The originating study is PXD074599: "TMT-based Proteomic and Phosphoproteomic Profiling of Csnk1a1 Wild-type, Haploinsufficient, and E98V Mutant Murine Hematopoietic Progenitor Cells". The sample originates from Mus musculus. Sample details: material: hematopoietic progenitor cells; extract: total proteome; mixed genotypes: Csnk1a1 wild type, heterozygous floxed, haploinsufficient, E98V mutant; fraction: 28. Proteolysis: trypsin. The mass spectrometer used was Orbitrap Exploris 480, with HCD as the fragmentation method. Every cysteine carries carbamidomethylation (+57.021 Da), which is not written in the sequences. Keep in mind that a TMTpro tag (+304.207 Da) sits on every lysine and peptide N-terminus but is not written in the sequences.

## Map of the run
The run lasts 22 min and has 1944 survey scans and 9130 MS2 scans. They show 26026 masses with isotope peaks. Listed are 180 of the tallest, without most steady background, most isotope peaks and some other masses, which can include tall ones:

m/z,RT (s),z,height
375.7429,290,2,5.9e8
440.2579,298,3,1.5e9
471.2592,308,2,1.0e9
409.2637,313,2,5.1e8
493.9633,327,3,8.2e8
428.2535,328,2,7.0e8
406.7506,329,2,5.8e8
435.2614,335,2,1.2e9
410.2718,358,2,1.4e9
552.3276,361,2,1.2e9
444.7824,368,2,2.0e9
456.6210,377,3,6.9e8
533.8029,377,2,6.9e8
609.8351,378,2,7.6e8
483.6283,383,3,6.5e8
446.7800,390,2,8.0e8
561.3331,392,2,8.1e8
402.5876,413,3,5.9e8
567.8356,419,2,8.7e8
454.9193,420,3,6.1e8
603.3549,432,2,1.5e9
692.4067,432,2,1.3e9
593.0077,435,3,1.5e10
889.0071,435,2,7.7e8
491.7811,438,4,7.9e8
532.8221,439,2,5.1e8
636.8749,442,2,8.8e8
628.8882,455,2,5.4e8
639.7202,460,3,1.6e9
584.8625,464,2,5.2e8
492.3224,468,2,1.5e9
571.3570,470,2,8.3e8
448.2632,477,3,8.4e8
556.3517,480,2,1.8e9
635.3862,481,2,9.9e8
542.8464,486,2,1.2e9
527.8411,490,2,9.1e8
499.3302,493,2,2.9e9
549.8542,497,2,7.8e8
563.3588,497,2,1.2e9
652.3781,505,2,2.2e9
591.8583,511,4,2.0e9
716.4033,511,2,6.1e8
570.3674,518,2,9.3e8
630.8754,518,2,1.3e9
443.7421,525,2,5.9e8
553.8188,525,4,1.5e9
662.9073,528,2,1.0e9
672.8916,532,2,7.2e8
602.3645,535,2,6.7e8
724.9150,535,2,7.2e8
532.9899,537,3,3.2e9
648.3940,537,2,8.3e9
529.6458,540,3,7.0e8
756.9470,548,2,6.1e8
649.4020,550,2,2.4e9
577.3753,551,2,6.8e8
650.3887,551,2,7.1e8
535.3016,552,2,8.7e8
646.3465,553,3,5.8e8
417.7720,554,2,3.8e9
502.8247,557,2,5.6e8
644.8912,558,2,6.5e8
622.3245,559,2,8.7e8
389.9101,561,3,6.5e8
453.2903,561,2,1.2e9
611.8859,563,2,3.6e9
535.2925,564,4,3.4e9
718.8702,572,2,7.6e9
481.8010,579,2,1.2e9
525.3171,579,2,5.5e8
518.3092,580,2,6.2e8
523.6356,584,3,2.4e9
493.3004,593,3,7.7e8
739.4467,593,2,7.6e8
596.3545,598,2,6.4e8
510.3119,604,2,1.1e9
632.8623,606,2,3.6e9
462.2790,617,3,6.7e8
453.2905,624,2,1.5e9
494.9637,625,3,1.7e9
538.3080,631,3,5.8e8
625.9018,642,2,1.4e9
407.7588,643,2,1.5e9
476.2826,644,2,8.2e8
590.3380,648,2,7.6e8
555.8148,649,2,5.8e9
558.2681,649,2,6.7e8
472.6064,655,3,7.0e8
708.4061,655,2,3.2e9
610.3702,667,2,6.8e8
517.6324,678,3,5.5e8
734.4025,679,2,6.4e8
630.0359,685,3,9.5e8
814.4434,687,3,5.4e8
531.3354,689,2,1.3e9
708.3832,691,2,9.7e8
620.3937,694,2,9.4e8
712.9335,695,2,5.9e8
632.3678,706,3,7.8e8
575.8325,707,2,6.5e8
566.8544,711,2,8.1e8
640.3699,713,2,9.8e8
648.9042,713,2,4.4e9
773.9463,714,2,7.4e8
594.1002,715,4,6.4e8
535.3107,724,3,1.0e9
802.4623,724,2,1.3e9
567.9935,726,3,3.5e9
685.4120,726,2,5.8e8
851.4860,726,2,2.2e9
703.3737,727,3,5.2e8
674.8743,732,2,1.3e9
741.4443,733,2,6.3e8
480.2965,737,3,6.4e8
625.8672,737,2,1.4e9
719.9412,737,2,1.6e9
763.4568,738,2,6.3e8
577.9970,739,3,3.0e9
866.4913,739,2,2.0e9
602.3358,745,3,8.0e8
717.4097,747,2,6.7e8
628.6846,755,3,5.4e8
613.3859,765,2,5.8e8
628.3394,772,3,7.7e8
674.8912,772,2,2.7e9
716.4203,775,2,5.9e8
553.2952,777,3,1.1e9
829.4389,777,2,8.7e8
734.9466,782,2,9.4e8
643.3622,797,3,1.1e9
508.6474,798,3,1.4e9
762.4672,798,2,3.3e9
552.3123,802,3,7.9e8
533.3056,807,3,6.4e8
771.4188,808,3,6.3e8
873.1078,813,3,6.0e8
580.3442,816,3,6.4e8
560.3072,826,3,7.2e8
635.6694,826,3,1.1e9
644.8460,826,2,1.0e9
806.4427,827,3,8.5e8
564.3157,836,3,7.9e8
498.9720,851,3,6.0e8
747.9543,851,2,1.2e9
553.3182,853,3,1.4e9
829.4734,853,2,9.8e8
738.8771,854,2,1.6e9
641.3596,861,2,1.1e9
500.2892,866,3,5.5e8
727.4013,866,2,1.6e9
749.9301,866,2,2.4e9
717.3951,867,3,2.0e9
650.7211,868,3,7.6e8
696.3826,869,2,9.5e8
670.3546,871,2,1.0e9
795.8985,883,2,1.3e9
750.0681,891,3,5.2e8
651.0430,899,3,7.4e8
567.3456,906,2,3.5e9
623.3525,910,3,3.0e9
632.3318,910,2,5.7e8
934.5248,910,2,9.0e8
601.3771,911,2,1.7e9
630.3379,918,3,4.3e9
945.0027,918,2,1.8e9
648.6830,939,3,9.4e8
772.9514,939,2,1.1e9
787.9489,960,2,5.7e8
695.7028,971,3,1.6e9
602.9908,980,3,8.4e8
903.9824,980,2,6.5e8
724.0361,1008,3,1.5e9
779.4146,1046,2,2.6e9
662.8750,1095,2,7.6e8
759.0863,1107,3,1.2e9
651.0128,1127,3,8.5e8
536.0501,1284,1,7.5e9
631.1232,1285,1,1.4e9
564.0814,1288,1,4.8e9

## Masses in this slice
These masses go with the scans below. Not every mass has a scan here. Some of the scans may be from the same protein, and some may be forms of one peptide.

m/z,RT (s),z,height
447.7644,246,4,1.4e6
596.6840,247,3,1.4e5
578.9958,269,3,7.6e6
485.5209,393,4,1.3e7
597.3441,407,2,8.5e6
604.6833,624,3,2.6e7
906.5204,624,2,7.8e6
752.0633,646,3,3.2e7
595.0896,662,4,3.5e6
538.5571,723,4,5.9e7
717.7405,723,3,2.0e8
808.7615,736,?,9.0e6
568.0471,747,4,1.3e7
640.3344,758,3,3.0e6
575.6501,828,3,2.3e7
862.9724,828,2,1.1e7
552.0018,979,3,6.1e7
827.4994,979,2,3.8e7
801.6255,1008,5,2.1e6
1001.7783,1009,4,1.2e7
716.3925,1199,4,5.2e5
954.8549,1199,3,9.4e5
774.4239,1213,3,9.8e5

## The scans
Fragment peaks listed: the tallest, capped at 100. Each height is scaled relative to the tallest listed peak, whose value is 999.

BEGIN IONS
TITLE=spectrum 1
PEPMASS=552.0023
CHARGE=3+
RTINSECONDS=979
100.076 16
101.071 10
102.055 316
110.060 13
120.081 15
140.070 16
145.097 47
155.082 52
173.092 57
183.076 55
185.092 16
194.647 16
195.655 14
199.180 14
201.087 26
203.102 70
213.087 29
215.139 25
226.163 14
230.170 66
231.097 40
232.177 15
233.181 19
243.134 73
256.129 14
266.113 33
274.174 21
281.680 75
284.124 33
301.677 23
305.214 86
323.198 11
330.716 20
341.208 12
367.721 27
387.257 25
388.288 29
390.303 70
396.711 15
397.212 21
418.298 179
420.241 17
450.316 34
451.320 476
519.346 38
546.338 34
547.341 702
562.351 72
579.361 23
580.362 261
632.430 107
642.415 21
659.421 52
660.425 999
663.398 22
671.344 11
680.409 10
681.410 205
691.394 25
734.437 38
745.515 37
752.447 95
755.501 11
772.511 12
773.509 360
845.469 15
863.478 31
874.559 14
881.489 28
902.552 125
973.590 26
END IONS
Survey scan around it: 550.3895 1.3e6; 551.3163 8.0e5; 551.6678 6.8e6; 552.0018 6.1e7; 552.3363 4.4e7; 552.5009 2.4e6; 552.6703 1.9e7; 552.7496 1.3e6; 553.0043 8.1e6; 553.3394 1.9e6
Candidate: IELLEATEK
Match probability: 99%
Protein: Structural maintenance of chromosomes protein 5 (Smc5, Q8CG46)
Peak labels:
451.32	y1+
226.16	y1++
580.36	y2+
681.41	y3+
341.21	y3++
752.45	y4+
881.49	y5+
418.30	b1+
547.34	b2+
660.43	b3+
773.51	b4+
902.55	b5+
973.59	b6+
562.35	y2-H2O+
281.68	y2-H2O++
663.40	y3-H2O+
734.44	y4-H2O+
367.72	y4-H2O++
863.48	y5-H2O+
642.42	b3-H2O+
755.50	b4-H2O+
390.30	a1+
519.35	a2+
632.43	a3+
745.52	a4+
874.56	a5+
145.10	internal AT-CO
155.08	internal AT-H2O
173.09	internal AT
183.08	internal EA-H2O
201.09	internal EA
203.10	internal TE-CO
213.09	internal TE-H2O
215.14	internal EL-CO
231.10	internal TE
243.13	internal EL
102.06	Imm-E
305.21	intact tag

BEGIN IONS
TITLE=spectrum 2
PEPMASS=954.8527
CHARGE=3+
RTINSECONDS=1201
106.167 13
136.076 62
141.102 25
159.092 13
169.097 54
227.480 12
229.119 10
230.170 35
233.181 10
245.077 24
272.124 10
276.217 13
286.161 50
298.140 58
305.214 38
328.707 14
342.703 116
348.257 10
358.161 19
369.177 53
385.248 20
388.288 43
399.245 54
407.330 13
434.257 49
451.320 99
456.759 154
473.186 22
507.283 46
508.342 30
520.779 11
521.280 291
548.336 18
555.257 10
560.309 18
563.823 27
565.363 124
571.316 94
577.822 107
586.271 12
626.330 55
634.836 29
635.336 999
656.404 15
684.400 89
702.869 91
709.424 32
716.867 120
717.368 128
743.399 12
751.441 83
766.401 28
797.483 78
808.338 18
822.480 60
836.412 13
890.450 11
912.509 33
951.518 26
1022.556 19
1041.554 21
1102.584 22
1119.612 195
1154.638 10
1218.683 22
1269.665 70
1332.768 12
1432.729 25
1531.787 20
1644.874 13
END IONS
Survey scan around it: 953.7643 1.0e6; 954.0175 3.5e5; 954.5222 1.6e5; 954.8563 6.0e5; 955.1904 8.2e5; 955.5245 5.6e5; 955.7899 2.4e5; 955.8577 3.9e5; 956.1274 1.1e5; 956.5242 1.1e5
Candidate: EHLIDELDYVLVPAEAWNK
Match probability: 99%
Protein: Ubiquitin carboxyl-terminal hydrolase 4 (Usp4, P35123)
Peak labels:
451.32	y1+
565.36	y2+
751.44	y3+
822.48	y4+
951.52	y5+
1022.56	y6+
1119.61	y7+
560.31	y7++
1218.68	y8+
434.26	b1+
571.32	b2+
286.16	b2++
684.40	b3+
342.70	b3++
797.48	b4+
399.25	b4++
912.51	b5+
456.76	b5++
1041.55	b6+
521.28	b6++
1154.64	b7+
577.82	b7++
1269.67	b8+
635.34	b8++
1432.73	b9+
716.87	b9++
1531.79	b10+
766.40	b10++
1644.87	b11+
548.34	y2-NH3+
1102.58	y7-NH3+
626.33	b8-H2O++
656.40	a3+
141.10	internal PA-CO
169.10	internal PA
229.12	internal ID
245.08	internal DE
272.12	internal AEA
298.14	internal PAE
358.16	internal IDE
369.18	internal PAEA
473.19	internal DELD
555.26	internal PAEAW
136.08	Imm-Y
159.09	Imm-W
305.21	intact tag
717.37	b9++ iso1

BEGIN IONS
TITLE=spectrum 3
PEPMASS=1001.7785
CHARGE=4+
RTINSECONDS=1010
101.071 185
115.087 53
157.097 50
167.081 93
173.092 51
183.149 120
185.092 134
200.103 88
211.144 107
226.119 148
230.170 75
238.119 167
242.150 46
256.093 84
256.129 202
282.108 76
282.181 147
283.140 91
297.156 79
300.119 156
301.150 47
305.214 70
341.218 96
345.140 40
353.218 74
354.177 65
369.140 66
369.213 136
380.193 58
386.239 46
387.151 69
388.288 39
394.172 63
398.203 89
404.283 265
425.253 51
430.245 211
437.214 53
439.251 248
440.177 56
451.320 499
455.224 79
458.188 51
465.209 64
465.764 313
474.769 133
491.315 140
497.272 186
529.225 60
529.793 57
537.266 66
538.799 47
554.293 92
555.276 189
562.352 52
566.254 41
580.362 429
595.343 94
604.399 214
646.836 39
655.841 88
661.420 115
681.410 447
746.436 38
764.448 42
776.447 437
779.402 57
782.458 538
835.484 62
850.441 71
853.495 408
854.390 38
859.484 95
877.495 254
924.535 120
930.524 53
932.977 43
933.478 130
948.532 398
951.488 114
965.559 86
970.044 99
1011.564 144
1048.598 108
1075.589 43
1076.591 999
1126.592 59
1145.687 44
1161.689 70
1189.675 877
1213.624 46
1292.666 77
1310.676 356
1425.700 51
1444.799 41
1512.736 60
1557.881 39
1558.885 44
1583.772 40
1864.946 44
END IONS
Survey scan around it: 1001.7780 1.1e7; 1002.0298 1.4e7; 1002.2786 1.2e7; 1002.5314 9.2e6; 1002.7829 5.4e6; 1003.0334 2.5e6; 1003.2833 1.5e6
Candidate: VSLGDTAQIPSALQGPQATPLAASDPSDSAATTEK
Match probability: 99%
Protein: Partner of Y14 and mago (Pym1, Q8CHP5)
Peak labels:
451.32	y1+
580.36	y2+
681.41	y3+
782.46	y4+
853.50	y5+
924.54	y6+
1011.56	y7+
1126.59	y8+
1213.62	y9+
1310.68	y10+
655.84	y10++
1425.70	y11+
1512.74	y12+
1583.77	y13+
1864.95	y16+
932.98	y16++
404.28	b1+
491.32	b2+
604.40	b3+
661.42	b4+
776.45	b5+
877.50	b6+
948.53	b7+
1076.59	b8+
1189.68	b9+
1444.80	b12+
1557.88	b13+
562.35	y2-H2O+
764.45	y4-H2O+
835.48	y5-H2O+
1292.67	y10-H2O+
646.84	y10-H2O++
859.48	b6-H2O+
930.52	b7-H2O+
1048.60	a8+
157.10	internal PS-CO
167.08	internal PS-H2O
173.09	internal TA
183.15	internal IP-CO
185.09	internal PS
200.10	internal AQ
211.14	internal IP
226.12	internal PQ
238.12	internal PSA-H2O
242.15	internal QI
256.13	internal PSA
282.11	internal SDP-H2O
282.18	internal PLA
283.14	internal QGP
297.16	internal PQA
300.12	internal SDP
301.15	internal TAQ
345.14	internal GDTA
353.22	internal PLAA
354.18	internal GPQA
369.21	internal IPSA
387.15	internal SDPS
398.20	internal PQAT
458.19	internal PSDSA
497.27	internal PSALQ
529.23	internal PSDSAA
554.29	internal PSALQG
555.28	internal PLAASD
101.07	Imm-Q
305.21	intact tag
1558.89	b13+ iso1

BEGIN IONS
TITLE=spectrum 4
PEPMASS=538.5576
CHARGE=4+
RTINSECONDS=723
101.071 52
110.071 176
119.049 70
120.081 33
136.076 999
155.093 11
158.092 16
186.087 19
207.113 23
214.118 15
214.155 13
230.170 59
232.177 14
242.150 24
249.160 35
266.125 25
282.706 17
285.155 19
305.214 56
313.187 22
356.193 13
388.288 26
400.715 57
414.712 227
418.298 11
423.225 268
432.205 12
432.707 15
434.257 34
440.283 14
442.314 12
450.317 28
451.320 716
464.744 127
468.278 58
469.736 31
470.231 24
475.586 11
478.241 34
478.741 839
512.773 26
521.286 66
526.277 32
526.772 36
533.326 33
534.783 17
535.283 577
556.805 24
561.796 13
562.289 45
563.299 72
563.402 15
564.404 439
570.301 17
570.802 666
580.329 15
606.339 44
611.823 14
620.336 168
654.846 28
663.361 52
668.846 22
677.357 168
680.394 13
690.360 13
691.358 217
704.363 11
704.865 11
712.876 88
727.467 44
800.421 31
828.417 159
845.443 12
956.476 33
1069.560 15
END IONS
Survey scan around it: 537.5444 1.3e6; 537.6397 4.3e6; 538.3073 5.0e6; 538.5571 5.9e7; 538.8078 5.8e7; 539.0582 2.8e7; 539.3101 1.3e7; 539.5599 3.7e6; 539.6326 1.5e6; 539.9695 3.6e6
Candidate: EEQHQLAVNAYLK
Match probability: 99%
Protein: Eukaryotic translation initiation factor 3 subunit A (Eif3a, P23116)
Peak labels:
451.32	y1+
564.40	y2+
282.71	y2++
727.47	y3+
434.26	b1+
563.30	b2+
691.36	b3+
828.42	b4+
414.71	b4++
956.48	b5+
478.74	b5++
1069.56	b6+
535.28	b6++
570.80	b7++
620.34	b8++
677.36	b9++
712.88	b10++
469.74	b5-H2O++
470.23	b5-NH3++
526.28	b6-H2O++
526.77	b6-NH3++
561.80	b7-H2O++
562.29	b7-NH3++
611.82	b8-NH3++
668.85	b9-NH3++
704.36	b10-NH3++
663.36	a3+
800.42	a4+
158.09	internal NA-CO
186.09	internal NA
214.12	internal VN
214.16	internal QL-CO
242.15	internal QL
266.13	internal QH
285.16	internal AVN
313.19	internal QLA
356.19	internal AVNA
101.07	Imm-Q
110.07	Imm-H
136.08	Imm-Y
305.21	intact tag
704.87	b10-NH3++ iso1

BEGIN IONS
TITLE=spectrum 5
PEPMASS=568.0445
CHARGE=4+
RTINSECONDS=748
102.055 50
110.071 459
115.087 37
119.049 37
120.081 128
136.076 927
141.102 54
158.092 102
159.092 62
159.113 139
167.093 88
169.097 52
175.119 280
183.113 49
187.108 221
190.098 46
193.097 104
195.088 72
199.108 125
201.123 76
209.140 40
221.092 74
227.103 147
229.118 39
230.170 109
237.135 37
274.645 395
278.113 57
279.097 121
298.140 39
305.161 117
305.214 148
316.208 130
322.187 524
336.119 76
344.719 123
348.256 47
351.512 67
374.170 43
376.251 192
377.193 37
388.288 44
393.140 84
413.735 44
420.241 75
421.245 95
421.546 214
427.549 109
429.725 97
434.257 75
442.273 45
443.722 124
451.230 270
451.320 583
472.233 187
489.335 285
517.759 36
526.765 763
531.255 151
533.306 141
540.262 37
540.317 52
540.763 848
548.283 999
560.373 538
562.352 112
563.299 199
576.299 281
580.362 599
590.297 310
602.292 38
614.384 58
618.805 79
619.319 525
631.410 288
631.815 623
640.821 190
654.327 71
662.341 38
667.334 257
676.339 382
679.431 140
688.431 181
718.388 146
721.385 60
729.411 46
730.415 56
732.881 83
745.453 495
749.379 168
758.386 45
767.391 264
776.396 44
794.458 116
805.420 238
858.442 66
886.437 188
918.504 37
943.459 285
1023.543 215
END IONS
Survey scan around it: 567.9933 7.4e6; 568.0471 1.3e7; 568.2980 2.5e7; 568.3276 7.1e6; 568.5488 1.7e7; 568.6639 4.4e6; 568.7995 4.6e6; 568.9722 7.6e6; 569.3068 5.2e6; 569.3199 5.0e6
Candidate: EEWHGHVTALSVAPEFR
Match probability: 90%
Protein: N-alpha-acetyltransferase 20 (Naa20, P61600)
Peak labels:
175.12	y1+
322.19	y2+
451.23	y3+
548.28	y4+
274.65	y4++
619.32	y5+
718.39	y6+
805.42	y7+
918.50	y8+
434.26	b1+
563.30	b2+
749.38	b3+
886.44	b4+
443.72	b4++
943.46	b5+
472.23	b5++
540.76	b6++
590.30	b7++
640.82	b8++
427.55	b8+++
676.34	b9++
732.88	b10++
776.40	b11++
158.09	y1-NH3+
305.16	y2-NH3+
531.26	y4-NH3+
602.29	y5-NH3+
631.82	b8-H2O++
667.33	b9-H2O++
767.39	b11-H2O++
721.39	a3+
858.44	a4+
141.10	internal AP-CO
159.11	internal SV-CO
167.09	internal HG-CO
169.10	internal AP
183.11	internal VT-H2O
187.11	internal SV
195.09	internal HG
199.11	internal PE-CO
201.12	internal VT
209.14	internal HV-CO
227.10	internal PE
237.14	internal HV
298.14	internal APE
374.17	internal PEF
102.06	Imm-E
110.07	Imm-H
120.08	Imm-F
159.09	Imm-W
305.21	intact tag

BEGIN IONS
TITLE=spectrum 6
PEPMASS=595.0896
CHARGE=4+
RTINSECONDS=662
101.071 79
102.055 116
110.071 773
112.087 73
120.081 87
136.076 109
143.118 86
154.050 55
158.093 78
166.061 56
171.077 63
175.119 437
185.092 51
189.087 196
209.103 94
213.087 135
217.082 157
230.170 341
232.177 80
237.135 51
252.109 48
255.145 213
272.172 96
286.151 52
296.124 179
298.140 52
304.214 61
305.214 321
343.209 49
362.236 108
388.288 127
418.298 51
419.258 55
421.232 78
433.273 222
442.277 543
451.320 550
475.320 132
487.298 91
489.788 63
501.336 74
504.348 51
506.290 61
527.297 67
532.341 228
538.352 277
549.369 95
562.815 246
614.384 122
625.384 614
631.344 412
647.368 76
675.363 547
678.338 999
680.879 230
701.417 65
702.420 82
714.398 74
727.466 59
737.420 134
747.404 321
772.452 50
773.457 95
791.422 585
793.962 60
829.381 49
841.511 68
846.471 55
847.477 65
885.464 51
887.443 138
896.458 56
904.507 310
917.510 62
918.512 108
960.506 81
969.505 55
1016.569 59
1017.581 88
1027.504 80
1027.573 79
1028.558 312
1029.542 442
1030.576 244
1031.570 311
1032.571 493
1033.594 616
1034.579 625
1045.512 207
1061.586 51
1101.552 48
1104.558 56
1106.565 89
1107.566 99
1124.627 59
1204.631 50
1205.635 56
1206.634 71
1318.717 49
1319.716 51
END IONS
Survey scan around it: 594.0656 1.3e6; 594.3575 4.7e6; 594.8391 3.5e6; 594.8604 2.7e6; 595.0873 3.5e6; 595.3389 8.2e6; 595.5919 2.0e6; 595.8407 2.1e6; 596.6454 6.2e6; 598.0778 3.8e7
Candidate: GGSGDILLVHATETDRK
Match probability: 99%
Protein: CRK SH3-binding GNRP (Rapgef1, Q3UHC1)
Peak labels:
451.32	y1+
304.21	y2++
527.30	y6++
1124.63	y7+
562.82	y7++
631.34	y8++
421.23	y8+++
680.88	y9++
737.42	y10++
793.96	y11++
362.24	b1+
419.26	b2+
506.29	b3+
678.34	b5+
791.42	b6+
904.51	b7+
1017.58	b8+
102.06	Imm-E
110.07	Imm-H
112.09	Imm-R-NH3
305.21	intact tag

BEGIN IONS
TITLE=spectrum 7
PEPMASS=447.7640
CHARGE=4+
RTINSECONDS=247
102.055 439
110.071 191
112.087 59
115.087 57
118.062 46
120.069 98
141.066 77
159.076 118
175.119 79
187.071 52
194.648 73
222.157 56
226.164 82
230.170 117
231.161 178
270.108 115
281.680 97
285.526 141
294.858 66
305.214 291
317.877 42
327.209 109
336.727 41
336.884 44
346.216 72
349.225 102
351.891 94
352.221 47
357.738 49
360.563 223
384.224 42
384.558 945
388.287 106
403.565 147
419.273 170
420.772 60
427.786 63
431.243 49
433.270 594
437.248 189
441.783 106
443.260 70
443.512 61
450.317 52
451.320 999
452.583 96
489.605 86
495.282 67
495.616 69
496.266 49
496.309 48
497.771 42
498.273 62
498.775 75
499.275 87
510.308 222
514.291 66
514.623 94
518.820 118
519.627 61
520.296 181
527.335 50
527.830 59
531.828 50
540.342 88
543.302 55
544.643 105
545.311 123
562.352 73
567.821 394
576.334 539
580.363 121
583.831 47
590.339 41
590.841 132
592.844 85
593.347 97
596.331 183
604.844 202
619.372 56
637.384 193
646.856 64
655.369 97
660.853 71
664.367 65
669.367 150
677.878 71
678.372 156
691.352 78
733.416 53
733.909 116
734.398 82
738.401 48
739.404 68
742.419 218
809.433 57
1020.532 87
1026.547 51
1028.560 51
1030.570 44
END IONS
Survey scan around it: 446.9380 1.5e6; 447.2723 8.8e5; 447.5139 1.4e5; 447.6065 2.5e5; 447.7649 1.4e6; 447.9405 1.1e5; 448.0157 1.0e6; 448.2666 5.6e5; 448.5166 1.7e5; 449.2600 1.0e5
Candidate: RPRPAPGDGEK
Match probability: 99%
Protein: PHD finger protein 23 (Phf23, Q8BSN5)
Peak labels:
451.32	y1+
226.16	y1++
580.36	y2+
637.38	y3+
809.43	y5+
664.37	y10++
231.16	b1++
357.74	b3++
441.78	b5++
294.86	b5+++
327.21	b6+++
518.82	b7++
346.22	b7+++
576.33	b8++
384.56	b8+++
604.84	b9++
403.57	b9+++
669.37	b10++
562.35	y2-H2O+
281.68	y2-H2O++
619.37	y3-H2O+
734.40	y4-H2O+
655.37	y10-H2O++
349.23	b3-NH3++
433.27	b5-NH3++
510.31	b7-NH3++
567.82	b8-NH3++
596.33	b9-NH3++
660.85	b10-NH3++
443.26	precursor-H2O++++
443.51	precursor-NH3++++
159.08	internal GE-CO
187.07	internal GE
270.11	internal PGD
102.06	Imm-E
112.09	Imm-R-NH3
305.21	intact tag

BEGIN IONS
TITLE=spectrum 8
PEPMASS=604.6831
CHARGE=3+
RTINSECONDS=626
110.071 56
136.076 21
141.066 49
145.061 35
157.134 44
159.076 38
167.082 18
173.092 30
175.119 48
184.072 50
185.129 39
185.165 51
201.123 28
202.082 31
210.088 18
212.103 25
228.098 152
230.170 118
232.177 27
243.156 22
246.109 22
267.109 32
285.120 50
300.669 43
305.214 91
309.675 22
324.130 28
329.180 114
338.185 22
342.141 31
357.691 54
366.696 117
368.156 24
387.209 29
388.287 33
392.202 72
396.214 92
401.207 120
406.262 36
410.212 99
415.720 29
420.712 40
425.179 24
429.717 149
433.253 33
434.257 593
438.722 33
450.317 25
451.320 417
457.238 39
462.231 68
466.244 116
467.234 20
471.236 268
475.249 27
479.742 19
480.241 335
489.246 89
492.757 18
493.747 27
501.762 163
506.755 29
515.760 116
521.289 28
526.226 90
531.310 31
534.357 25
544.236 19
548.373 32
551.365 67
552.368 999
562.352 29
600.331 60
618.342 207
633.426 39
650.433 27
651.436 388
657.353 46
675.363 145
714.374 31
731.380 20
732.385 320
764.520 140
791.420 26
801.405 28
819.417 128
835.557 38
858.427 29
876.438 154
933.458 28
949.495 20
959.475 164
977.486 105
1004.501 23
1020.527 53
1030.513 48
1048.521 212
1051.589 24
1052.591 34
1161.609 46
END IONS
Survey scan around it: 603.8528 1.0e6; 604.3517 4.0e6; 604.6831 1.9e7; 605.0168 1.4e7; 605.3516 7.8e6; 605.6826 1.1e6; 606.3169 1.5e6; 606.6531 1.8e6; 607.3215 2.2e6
Candidate: EPSGGSGTALVTK
Match probability: 99%
Protein: mRNA decay activator protein ZFP36L2 (Zfp36l2, P23949)
Peak labels:
451.32	y1+
552.37	y2+
651.44	y3+
764.52	y4+
835.56	y5+
434.26	b1+
531.31	b2+
618.34	b3+
675.36	b4+
732.39	b5+
819.42	b6+
876.44	b7+
977.49	b8+
1048.52	b9+
1161.61	b10+
534.36	y2-H2O+
633.43	y3-H2O+
600.33	b3-H2O+
657.35	b4-H2O+
714.37	b5-H2O+
801.41	b6-H2O+
858.43	b7-H2O+
959.48	b8-H2O+
1030.51	b9-H2O+
406.26	a1+
791.42	a6+
949.50	a8+
1020.53	a9+
141.07	internal GT-H2O
145.06	internal SG
157.13	internal AL-CO
159.08	internal GT
173.09	internal TA
184.07	internal SGG-H2O
185.13	internal AL
201.12	internal VT
202.08	internal SGG
228.10	internal SGT-H2O
246.11	internal SGT
305.21	intact tag

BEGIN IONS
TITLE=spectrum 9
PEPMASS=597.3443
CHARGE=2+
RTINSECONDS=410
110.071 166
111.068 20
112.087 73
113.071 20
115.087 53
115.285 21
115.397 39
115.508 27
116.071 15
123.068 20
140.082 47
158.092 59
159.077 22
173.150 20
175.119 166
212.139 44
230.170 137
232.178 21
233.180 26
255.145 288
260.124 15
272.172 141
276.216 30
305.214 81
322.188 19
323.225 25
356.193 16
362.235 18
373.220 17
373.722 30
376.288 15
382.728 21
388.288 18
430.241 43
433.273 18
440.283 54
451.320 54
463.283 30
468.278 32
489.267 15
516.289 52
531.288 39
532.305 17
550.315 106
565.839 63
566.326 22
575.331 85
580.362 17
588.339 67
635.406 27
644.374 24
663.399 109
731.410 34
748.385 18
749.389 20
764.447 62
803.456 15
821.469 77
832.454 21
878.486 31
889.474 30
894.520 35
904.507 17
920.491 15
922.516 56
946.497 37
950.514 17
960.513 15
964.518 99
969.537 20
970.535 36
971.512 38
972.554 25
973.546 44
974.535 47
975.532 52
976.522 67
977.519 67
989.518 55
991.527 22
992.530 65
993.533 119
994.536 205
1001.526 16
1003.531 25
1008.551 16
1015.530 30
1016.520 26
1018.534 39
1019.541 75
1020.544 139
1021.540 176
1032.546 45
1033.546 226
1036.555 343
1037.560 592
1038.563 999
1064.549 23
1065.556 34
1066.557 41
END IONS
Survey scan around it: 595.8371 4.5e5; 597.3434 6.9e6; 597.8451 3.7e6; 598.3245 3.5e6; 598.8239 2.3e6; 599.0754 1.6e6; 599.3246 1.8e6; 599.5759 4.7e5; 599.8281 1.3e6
Candidate: GTSLTGTPR
Match probability: 99%
Protein: Zinc finger protein 516 (Znf516, Q7TSH3)
Peak labels:
175.12	y1+
272.17	y2+
373.22	y3+
430.24	y4+
531.29	y5+
644.37	y6+
731.41	y7+
832.45	y8+
362.24	b1+
463.28	b2+
550.32	b3+
663.40	b4+
764.45	b5+
821.47	b6+
922.52	b7+
158.09	y1-NH3+
255.15	y2-NH3+
356.19	y3-NH3+
532.31	b3-H2O+
803.46	b6-H2O+
904.51	b7-H2O+
635.41	a4+
894.52	a7+
588.34	precursor-H2O++
260.12	internal TGT
112.09	Imm-R-NH3
305.21	intact tag

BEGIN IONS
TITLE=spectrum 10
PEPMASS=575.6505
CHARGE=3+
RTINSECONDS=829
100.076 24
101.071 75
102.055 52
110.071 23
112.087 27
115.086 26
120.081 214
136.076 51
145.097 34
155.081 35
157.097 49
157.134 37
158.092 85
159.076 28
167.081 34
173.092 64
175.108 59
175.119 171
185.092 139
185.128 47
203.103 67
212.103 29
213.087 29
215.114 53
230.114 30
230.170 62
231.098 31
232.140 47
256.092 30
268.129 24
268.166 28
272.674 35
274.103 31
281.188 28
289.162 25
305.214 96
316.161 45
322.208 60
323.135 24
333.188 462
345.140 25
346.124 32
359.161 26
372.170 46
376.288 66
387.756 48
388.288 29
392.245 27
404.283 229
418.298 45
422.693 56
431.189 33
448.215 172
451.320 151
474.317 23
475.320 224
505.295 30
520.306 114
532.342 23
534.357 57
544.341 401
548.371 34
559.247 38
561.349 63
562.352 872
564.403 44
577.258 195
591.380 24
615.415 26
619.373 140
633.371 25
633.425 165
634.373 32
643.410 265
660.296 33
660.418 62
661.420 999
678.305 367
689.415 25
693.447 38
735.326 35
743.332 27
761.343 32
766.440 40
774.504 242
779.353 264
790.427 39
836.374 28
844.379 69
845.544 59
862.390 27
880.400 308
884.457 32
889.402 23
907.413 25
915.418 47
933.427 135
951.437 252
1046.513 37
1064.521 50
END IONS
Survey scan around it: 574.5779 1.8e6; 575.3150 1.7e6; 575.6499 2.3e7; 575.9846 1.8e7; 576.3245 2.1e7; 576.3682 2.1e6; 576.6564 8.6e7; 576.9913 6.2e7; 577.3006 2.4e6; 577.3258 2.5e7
Candidate: VASVLATTTEDTGR
Match probability: 99%
Protein: Lysine-specific demethylase 4B (Kdm4b, Q91VY5)
Peak labels:
175.12	y1+
232.14	y2+
333.19	y3+
448.22	y4+
577.26	y5+
678.31	y6+
779.35	y7+
880.40	y8+
951.44	y9+
1064.52	y10+
404.28	b1+
475.32	b2+
562.35	b3+
661.42	b4+
774.50	b5+
845.54	b6+
158.09	y1-NH3+
215.11	y2-NH3+
316.16	y3-NH3+
431.19	y4-NH3+
559.25	y5-H2O+
660.30	y6-H2O+
761.34	y7-H2O+
862.39	y8-H2O+
933.43	y9-H2O+
1046.51	y10-H2O+
544.34	b3-H2O+
643.41	b4-H2O+
376.29	a1+
534.36	a3+
633.43	a4+
145.10	internal AT-CO
155.08	internal AT-H2O
157.13	internal LA-CO
159.08	internal AS
173.09	internal AT
175.11	internal TT-CO
185.09	internal TT-H2O
185.13	internal LA
203.10	internal TT
213.09	internal TE-H2O
231.10	internal TE
256.09	internal DTG-H2O
274.10	internal DTG
346.12	internal TED
102.06	Imm-E
112.09	Imm-R-NH3
305.21	intact tag

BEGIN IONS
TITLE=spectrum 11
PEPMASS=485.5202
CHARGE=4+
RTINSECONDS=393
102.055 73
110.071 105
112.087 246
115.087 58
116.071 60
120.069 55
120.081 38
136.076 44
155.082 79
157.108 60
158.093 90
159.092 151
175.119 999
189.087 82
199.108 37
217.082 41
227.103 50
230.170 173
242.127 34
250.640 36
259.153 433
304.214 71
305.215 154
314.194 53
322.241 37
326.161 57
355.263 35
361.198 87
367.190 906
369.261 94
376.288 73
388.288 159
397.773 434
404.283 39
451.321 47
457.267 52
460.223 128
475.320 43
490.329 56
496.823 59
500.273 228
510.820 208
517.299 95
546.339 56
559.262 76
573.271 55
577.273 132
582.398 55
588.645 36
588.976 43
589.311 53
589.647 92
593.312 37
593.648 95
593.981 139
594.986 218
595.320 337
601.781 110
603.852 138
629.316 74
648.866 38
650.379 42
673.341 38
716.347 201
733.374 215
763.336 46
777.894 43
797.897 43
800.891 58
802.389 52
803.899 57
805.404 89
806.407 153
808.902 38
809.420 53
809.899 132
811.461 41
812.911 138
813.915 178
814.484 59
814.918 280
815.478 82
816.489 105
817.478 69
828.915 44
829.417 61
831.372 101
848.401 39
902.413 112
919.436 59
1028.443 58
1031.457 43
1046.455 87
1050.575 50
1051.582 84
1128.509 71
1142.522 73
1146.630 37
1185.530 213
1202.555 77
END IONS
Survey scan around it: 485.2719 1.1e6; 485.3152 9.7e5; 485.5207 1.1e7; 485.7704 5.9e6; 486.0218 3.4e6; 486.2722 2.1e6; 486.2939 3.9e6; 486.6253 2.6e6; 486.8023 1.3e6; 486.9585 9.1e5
Candidate: KGPEADSEWRR
Match probability: 99%
Protein: Eukaryotic translation initiation factor 3 subunit A (Eif3a, P23116)
Peak labels:
175.12	y1+
517.30	y3+
259.15	y3++
733.37	y5+
367.19	y5++
848.40	y6+
919.44	y7+
460.22	y7++
573.27	y9++
1202.56	y10+
601.78	y10++
369.26	b1++
397.77	b2++
510.82	b4++
546.34	b5++
603.85	b6++
157.11	y1-H2O+
158.09	y1-NH3+
314.19	y2-NH3+
500.27	y3-NH3+
250.64	y3-NH3++
629.32	y4-NH3+
716.35	y5-NH3+
831.37	y6-NH3+
902.41	y7-NH3+
1031.46	y8-NH3+
1128.51	y9-NH3+
1185.53	y10-NH3+
155.08	internal GP
189.09	internal SE-CO
199.11	internal PE-CO
217.08	internal SE
227.10	internal PE
559.26	internal SEWR
102.06	Imm-E
112.09	Imm-R-NH3
159.09	Imm-W
305.22	intact tag

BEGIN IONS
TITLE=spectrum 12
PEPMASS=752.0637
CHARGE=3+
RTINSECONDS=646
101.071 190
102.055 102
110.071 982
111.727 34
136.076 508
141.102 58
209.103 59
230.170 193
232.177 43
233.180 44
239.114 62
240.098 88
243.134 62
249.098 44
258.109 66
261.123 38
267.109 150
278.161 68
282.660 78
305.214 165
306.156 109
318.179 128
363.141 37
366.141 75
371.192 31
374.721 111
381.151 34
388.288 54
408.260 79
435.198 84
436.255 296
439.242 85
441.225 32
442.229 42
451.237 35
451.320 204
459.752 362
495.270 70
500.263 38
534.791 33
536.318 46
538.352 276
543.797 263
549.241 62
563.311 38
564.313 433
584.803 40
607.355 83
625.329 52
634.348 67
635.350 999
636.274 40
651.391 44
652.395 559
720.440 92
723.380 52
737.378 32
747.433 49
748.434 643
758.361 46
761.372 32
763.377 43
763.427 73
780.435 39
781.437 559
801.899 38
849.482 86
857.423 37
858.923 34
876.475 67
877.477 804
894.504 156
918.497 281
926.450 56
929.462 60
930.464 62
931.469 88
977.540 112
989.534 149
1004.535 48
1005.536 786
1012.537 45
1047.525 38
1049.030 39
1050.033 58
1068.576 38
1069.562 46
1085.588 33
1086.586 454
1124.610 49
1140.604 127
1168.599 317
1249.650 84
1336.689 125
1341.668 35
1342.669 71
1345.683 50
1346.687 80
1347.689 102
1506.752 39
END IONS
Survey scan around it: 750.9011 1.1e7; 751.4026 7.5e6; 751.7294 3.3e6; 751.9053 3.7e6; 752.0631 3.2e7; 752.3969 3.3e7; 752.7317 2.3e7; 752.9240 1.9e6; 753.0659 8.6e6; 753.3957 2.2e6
Candidate: MQALEQYPAHENSK
Match probability: 99%
Protein: mRNA cap guanine-N(7) methyltransferase (Rnmt, Q9D0L8)
Peak labels:
451.32	y1+
538.35	y2+
652.40	y3+
781.44	y4+
918.50	y5+
459.75	y5++
989.53	y6+
495.27	y6++
1086.59	y7+
543.80	y7++
1249.65	y8+
625.33	y8++
1506.75	y10+
436.26	b1+
564.31	b2+
635.35	b3+
748.43	b4+
877.48	b5+
1005.54	b6+
1168.60	b7+
1336.69	b9+
737.38	b10++
801.90	b11++
858.92	b12++
763.43	y4-H2O+
451.24	y5-NH3++
1068.58	y7-H2O+
1069.56	y7-NH3+
534.79	y7-H2O++
408.26	a1+
536.32	a2+
607.36	a3+
720.44	a4+
849.48	a5+
977.54	a6+
1140.60	a7+
209.10	internal AH
239.11	internal HE-CO
240.10	internal EQ-H2O
243.13	internal LE
249.10	internal HE-H2O
258.11	internal EQ
261.12	internal YP
267.11	internal HE
306.16	internal PAH
363.14	internal HEN-H2O
371.19	internal LEQ
381.15	internal HEN
435.20	internal PAHE
442.23	internal QALE
549.24	internal PAHEN
636.27	internal PAHENS
101.07	Imm-Q
102.06	Imm-E
110.07	Imm-H
136.08	Imm-Y
305.21	intact tag

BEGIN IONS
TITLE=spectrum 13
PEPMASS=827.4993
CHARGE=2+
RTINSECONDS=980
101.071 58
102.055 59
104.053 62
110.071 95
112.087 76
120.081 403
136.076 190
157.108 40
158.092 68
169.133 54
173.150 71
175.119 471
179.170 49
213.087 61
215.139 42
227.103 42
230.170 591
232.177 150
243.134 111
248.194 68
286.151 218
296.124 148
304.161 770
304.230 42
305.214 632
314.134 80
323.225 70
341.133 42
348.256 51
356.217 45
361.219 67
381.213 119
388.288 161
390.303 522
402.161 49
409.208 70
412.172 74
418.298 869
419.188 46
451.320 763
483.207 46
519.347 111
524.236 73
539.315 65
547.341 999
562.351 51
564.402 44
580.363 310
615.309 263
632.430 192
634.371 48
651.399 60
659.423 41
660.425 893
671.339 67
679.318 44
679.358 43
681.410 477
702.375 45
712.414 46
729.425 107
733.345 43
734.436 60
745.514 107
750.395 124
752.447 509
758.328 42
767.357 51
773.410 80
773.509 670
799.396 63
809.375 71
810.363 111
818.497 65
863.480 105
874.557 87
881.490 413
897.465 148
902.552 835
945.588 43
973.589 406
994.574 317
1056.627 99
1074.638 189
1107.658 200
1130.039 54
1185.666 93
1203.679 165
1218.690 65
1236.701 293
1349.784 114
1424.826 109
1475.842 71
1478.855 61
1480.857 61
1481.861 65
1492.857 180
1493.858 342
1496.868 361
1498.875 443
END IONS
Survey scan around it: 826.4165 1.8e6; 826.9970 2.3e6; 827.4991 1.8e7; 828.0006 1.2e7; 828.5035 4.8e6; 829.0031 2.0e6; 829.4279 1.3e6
The same neutral mass as scan 1, at another charge and at about the same time. The peaks in common include that scan's b4+, b5+, b6+, y1+, y2+, y3+, y4+ and y5+.
Candidate: IELLEATEK
Match probability: 99%
Protein: Structural maintenance of chromosomes protein 5 (Smc5, Q8CG46)
Peak labels:
451.32	y1+
580.36	y2+
681.41	y3+
752.45	y4+
881.49	y5+
994.57	y6+
1107.66	y7+
1236.70	y8+
418.30	b1+
547.34	b2+
660.43	b3+
773.51	b4+
902.55	b5+
973.59	b6+
1074.64	b7+
1203.68	b8+
562.35	y2-H2O+
734.44	y4-H2O+
863.48	y5-H2O+
1218.69	y8-H2O+
1056.63	b7-H2O+
1185.67	b8-H2O+
390.30	a1+
519.35	a2+
632.43	a3+
745.51	a4+
874.56	a5+
945.59	a6+
818.50	precursor-H2O++
215.14	internal EL-CO
243.13	internal EL
356.22	internal ELL
102.06	Imm-E
305.21	intact tag

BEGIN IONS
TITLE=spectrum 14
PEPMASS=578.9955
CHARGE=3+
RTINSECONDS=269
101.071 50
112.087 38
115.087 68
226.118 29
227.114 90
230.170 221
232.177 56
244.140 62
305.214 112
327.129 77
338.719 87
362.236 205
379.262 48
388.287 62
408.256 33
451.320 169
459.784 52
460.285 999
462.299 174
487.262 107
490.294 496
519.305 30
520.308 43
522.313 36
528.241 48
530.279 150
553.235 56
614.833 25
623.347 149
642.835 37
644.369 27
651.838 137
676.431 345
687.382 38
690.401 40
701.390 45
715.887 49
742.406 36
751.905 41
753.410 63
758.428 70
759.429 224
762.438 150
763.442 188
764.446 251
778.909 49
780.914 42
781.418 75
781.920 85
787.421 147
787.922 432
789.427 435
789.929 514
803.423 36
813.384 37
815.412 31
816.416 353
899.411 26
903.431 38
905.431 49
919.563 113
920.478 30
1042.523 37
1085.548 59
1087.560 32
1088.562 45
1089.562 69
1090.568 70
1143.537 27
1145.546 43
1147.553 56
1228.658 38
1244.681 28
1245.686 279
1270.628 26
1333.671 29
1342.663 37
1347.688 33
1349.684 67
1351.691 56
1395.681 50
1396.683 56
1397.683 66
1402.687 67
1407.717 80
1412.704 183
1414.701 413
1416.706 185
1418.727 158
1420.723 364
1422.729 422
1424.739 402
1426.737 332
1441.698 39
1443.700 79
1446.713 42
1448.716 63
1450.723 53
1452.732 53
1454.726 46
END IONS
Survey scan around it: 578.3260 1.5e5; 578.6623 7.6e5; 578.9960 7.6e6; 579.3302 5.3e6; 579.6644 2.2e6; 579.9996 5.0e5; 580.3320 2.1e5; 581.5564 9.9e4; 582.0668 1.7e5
Candidate: GQPGGDSRPQK
Match probability: 99%
Protein: DNA-binding protein SMUBP-2 (Ighmbp2, P40694)
Peak labels:
451.32	y1+
676.43	y3+
338.72	y3++
919.56	y5+
460.29	y5++
1245.69	y9+
623.35	y9++
687.38	y10++
362.24	b1+
490.29	b2+
644.37	b4+
701.39	b5+
816.42	b6+
530.28	b8++
642.84	b10++
408.26	y4-NH3++
1228.66	y9-NH3+
614.83	y9-NH3++
1042.52	b8-NH3+
462.30	a2+
327.13	internal PGGD
101.07	Imm-Q
112.09	Imm-R-NH3
305.21	intact tag

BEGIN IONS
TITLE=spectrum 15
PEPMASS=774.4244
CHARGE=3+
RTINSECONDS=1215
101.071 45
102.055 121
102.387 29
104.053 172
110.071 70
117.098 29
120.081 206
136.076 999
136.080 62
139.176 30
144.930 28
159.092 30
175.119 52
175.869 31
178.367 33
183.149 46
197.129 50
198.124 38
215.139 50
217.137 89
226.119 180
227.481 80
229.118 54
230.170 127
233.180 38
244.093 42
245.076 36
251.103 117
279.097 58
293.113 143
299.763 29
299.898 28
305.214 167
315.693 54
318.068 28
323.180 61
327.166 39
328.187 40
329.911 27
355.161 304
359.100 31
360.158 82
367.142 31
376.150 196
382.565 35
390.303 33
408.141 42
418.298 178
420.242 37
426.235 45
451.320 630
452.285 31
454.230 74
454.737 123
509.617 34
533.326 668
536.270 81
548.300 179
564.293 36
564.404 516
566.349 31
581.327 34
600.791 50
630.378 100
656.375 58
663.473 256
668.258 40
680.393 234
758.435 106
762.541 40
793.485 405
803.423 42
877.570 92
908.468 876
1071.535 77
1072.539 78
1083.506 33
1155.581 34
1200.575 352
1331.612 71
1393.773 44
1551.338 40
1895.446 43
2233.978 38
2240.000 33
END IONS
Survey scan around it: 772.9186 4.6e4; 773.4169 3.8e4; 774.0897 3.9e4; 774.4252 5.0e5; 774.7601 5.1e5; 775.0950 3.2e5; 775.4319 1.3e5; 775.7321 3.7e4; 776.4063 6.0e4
Candidate: LDPYDYEMIDVVLK
Match probability: 99%
Protein: Kinetochore-associated protein 1 (Kntc1, Q8C3Y4)
Peak labels:
451.32	y1+
564.40	y2+
663.47	y3+
762.54	y4+
877.57	y5+
418.30	b1+
533.33	b2+
630.38	b3+
908.47	b5+
1071.54	b6+
1200.58	b7+
1331.61	b8+
390.30	a1+
229.12	internal ID
251.10	internal YD-CO
279.10	internal YD
293.11	internal YE
328.19	internal IDV
360.16	internal MID
376.15	internal DPY
408.14	internal DYE
668.26	internal PYDYE
102.06	Imm-E
104.05	Imm-M
136.08	Imm-Y
305.21	intact tag
1072.54	b6+ iso1

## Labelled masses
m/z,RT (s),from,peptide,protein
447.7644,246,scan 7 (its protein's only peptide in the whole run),RPRPAPGDGEK,Phf23 (rests on one peptide)
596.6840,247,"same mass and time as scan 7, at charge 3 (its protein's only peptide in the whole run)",RPRPAPGDGEK,Phf23 (rests on one peptide)
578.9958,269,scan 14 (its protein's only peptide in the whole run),GQPGGDSRPQK,Ighmbp2 (rests on one peptide)
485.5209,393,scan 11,KGPEADSEWRR,Eif3a
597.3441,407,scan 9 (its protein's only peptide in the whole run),GTSLTGTPR,Znf516 (rests on one peptide)
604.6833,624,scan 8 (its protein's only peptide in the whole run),EPSGGSGTALVTK,Zfp36l2 (rests on one peptide)
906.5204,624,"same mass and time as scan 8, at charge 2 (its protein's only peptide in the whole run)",EPSGGSGTALVTK,Zfp36l2 (rests on one peptide)
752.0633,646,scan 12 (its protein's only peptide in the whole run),MQALEQYPAHENSK,Rnmt (rests on one peptide)
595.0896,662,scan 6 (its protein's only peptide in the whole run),GGSGDILLVHATETDRK,Rapgef1 (rests on one peptide)
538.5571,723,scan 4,EEQHQLAVNAYLK,Eif3a
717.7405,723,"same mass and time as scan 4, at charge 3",EEQHQLAVNAYLK,Eif3a
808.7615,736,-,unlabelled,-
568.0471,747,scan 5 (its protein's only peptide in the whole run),EEWHGHVTALSVAPEFR,Naa20 (rests on one peptide)
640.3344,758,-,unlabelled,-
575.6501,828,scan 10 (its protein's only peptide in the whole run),VASVLATTTEDTGR,Kdm4b (rests on one peptide)
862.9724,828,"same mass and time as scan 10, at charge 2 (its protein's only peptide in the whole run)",VASVLATTTEDTGR,Kdm4b (rests on one peptide)
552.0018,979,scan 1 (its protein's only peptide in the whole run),IELLEATEK,Smc5 (rests on one peptide)
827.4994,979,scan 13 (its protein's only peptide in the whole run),IELLEATEK,Smc5 (rests on one peptide)
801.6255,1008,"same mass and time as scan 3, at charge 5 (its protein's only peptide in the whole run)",VSLGDTAQIPSALQGPQATPLAASDPSDSAATTEK,Pym1 (rests on one peptide)
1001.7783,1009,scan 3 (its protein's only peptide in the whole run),VSLGDTAQIPSALQGPQATPLAASDPSDSAATTEK,Pym1 (rests on one peptide)
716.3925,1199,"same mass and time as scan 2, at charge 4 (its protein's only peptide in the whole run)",EHLIDELDYVLVPAEAWNK,Usp4 (rests on one peptide)
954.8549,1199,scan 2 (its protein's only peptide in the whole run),EHLIDELDYVLVPAEAWNK,Usp4 (rests on one peptide)
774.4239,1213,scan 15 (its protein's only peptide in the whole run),LDPYDYEMIDVVLK,Kntc1 (rests on one peptide)

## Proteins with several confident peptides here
- Scans 4 and 11: 2 peptides of Eukaryotic translation initiation factor 3 subunit A (Eif3a, P23116). These scans cover residues 547-559 and 901-911 of its 1344 residues.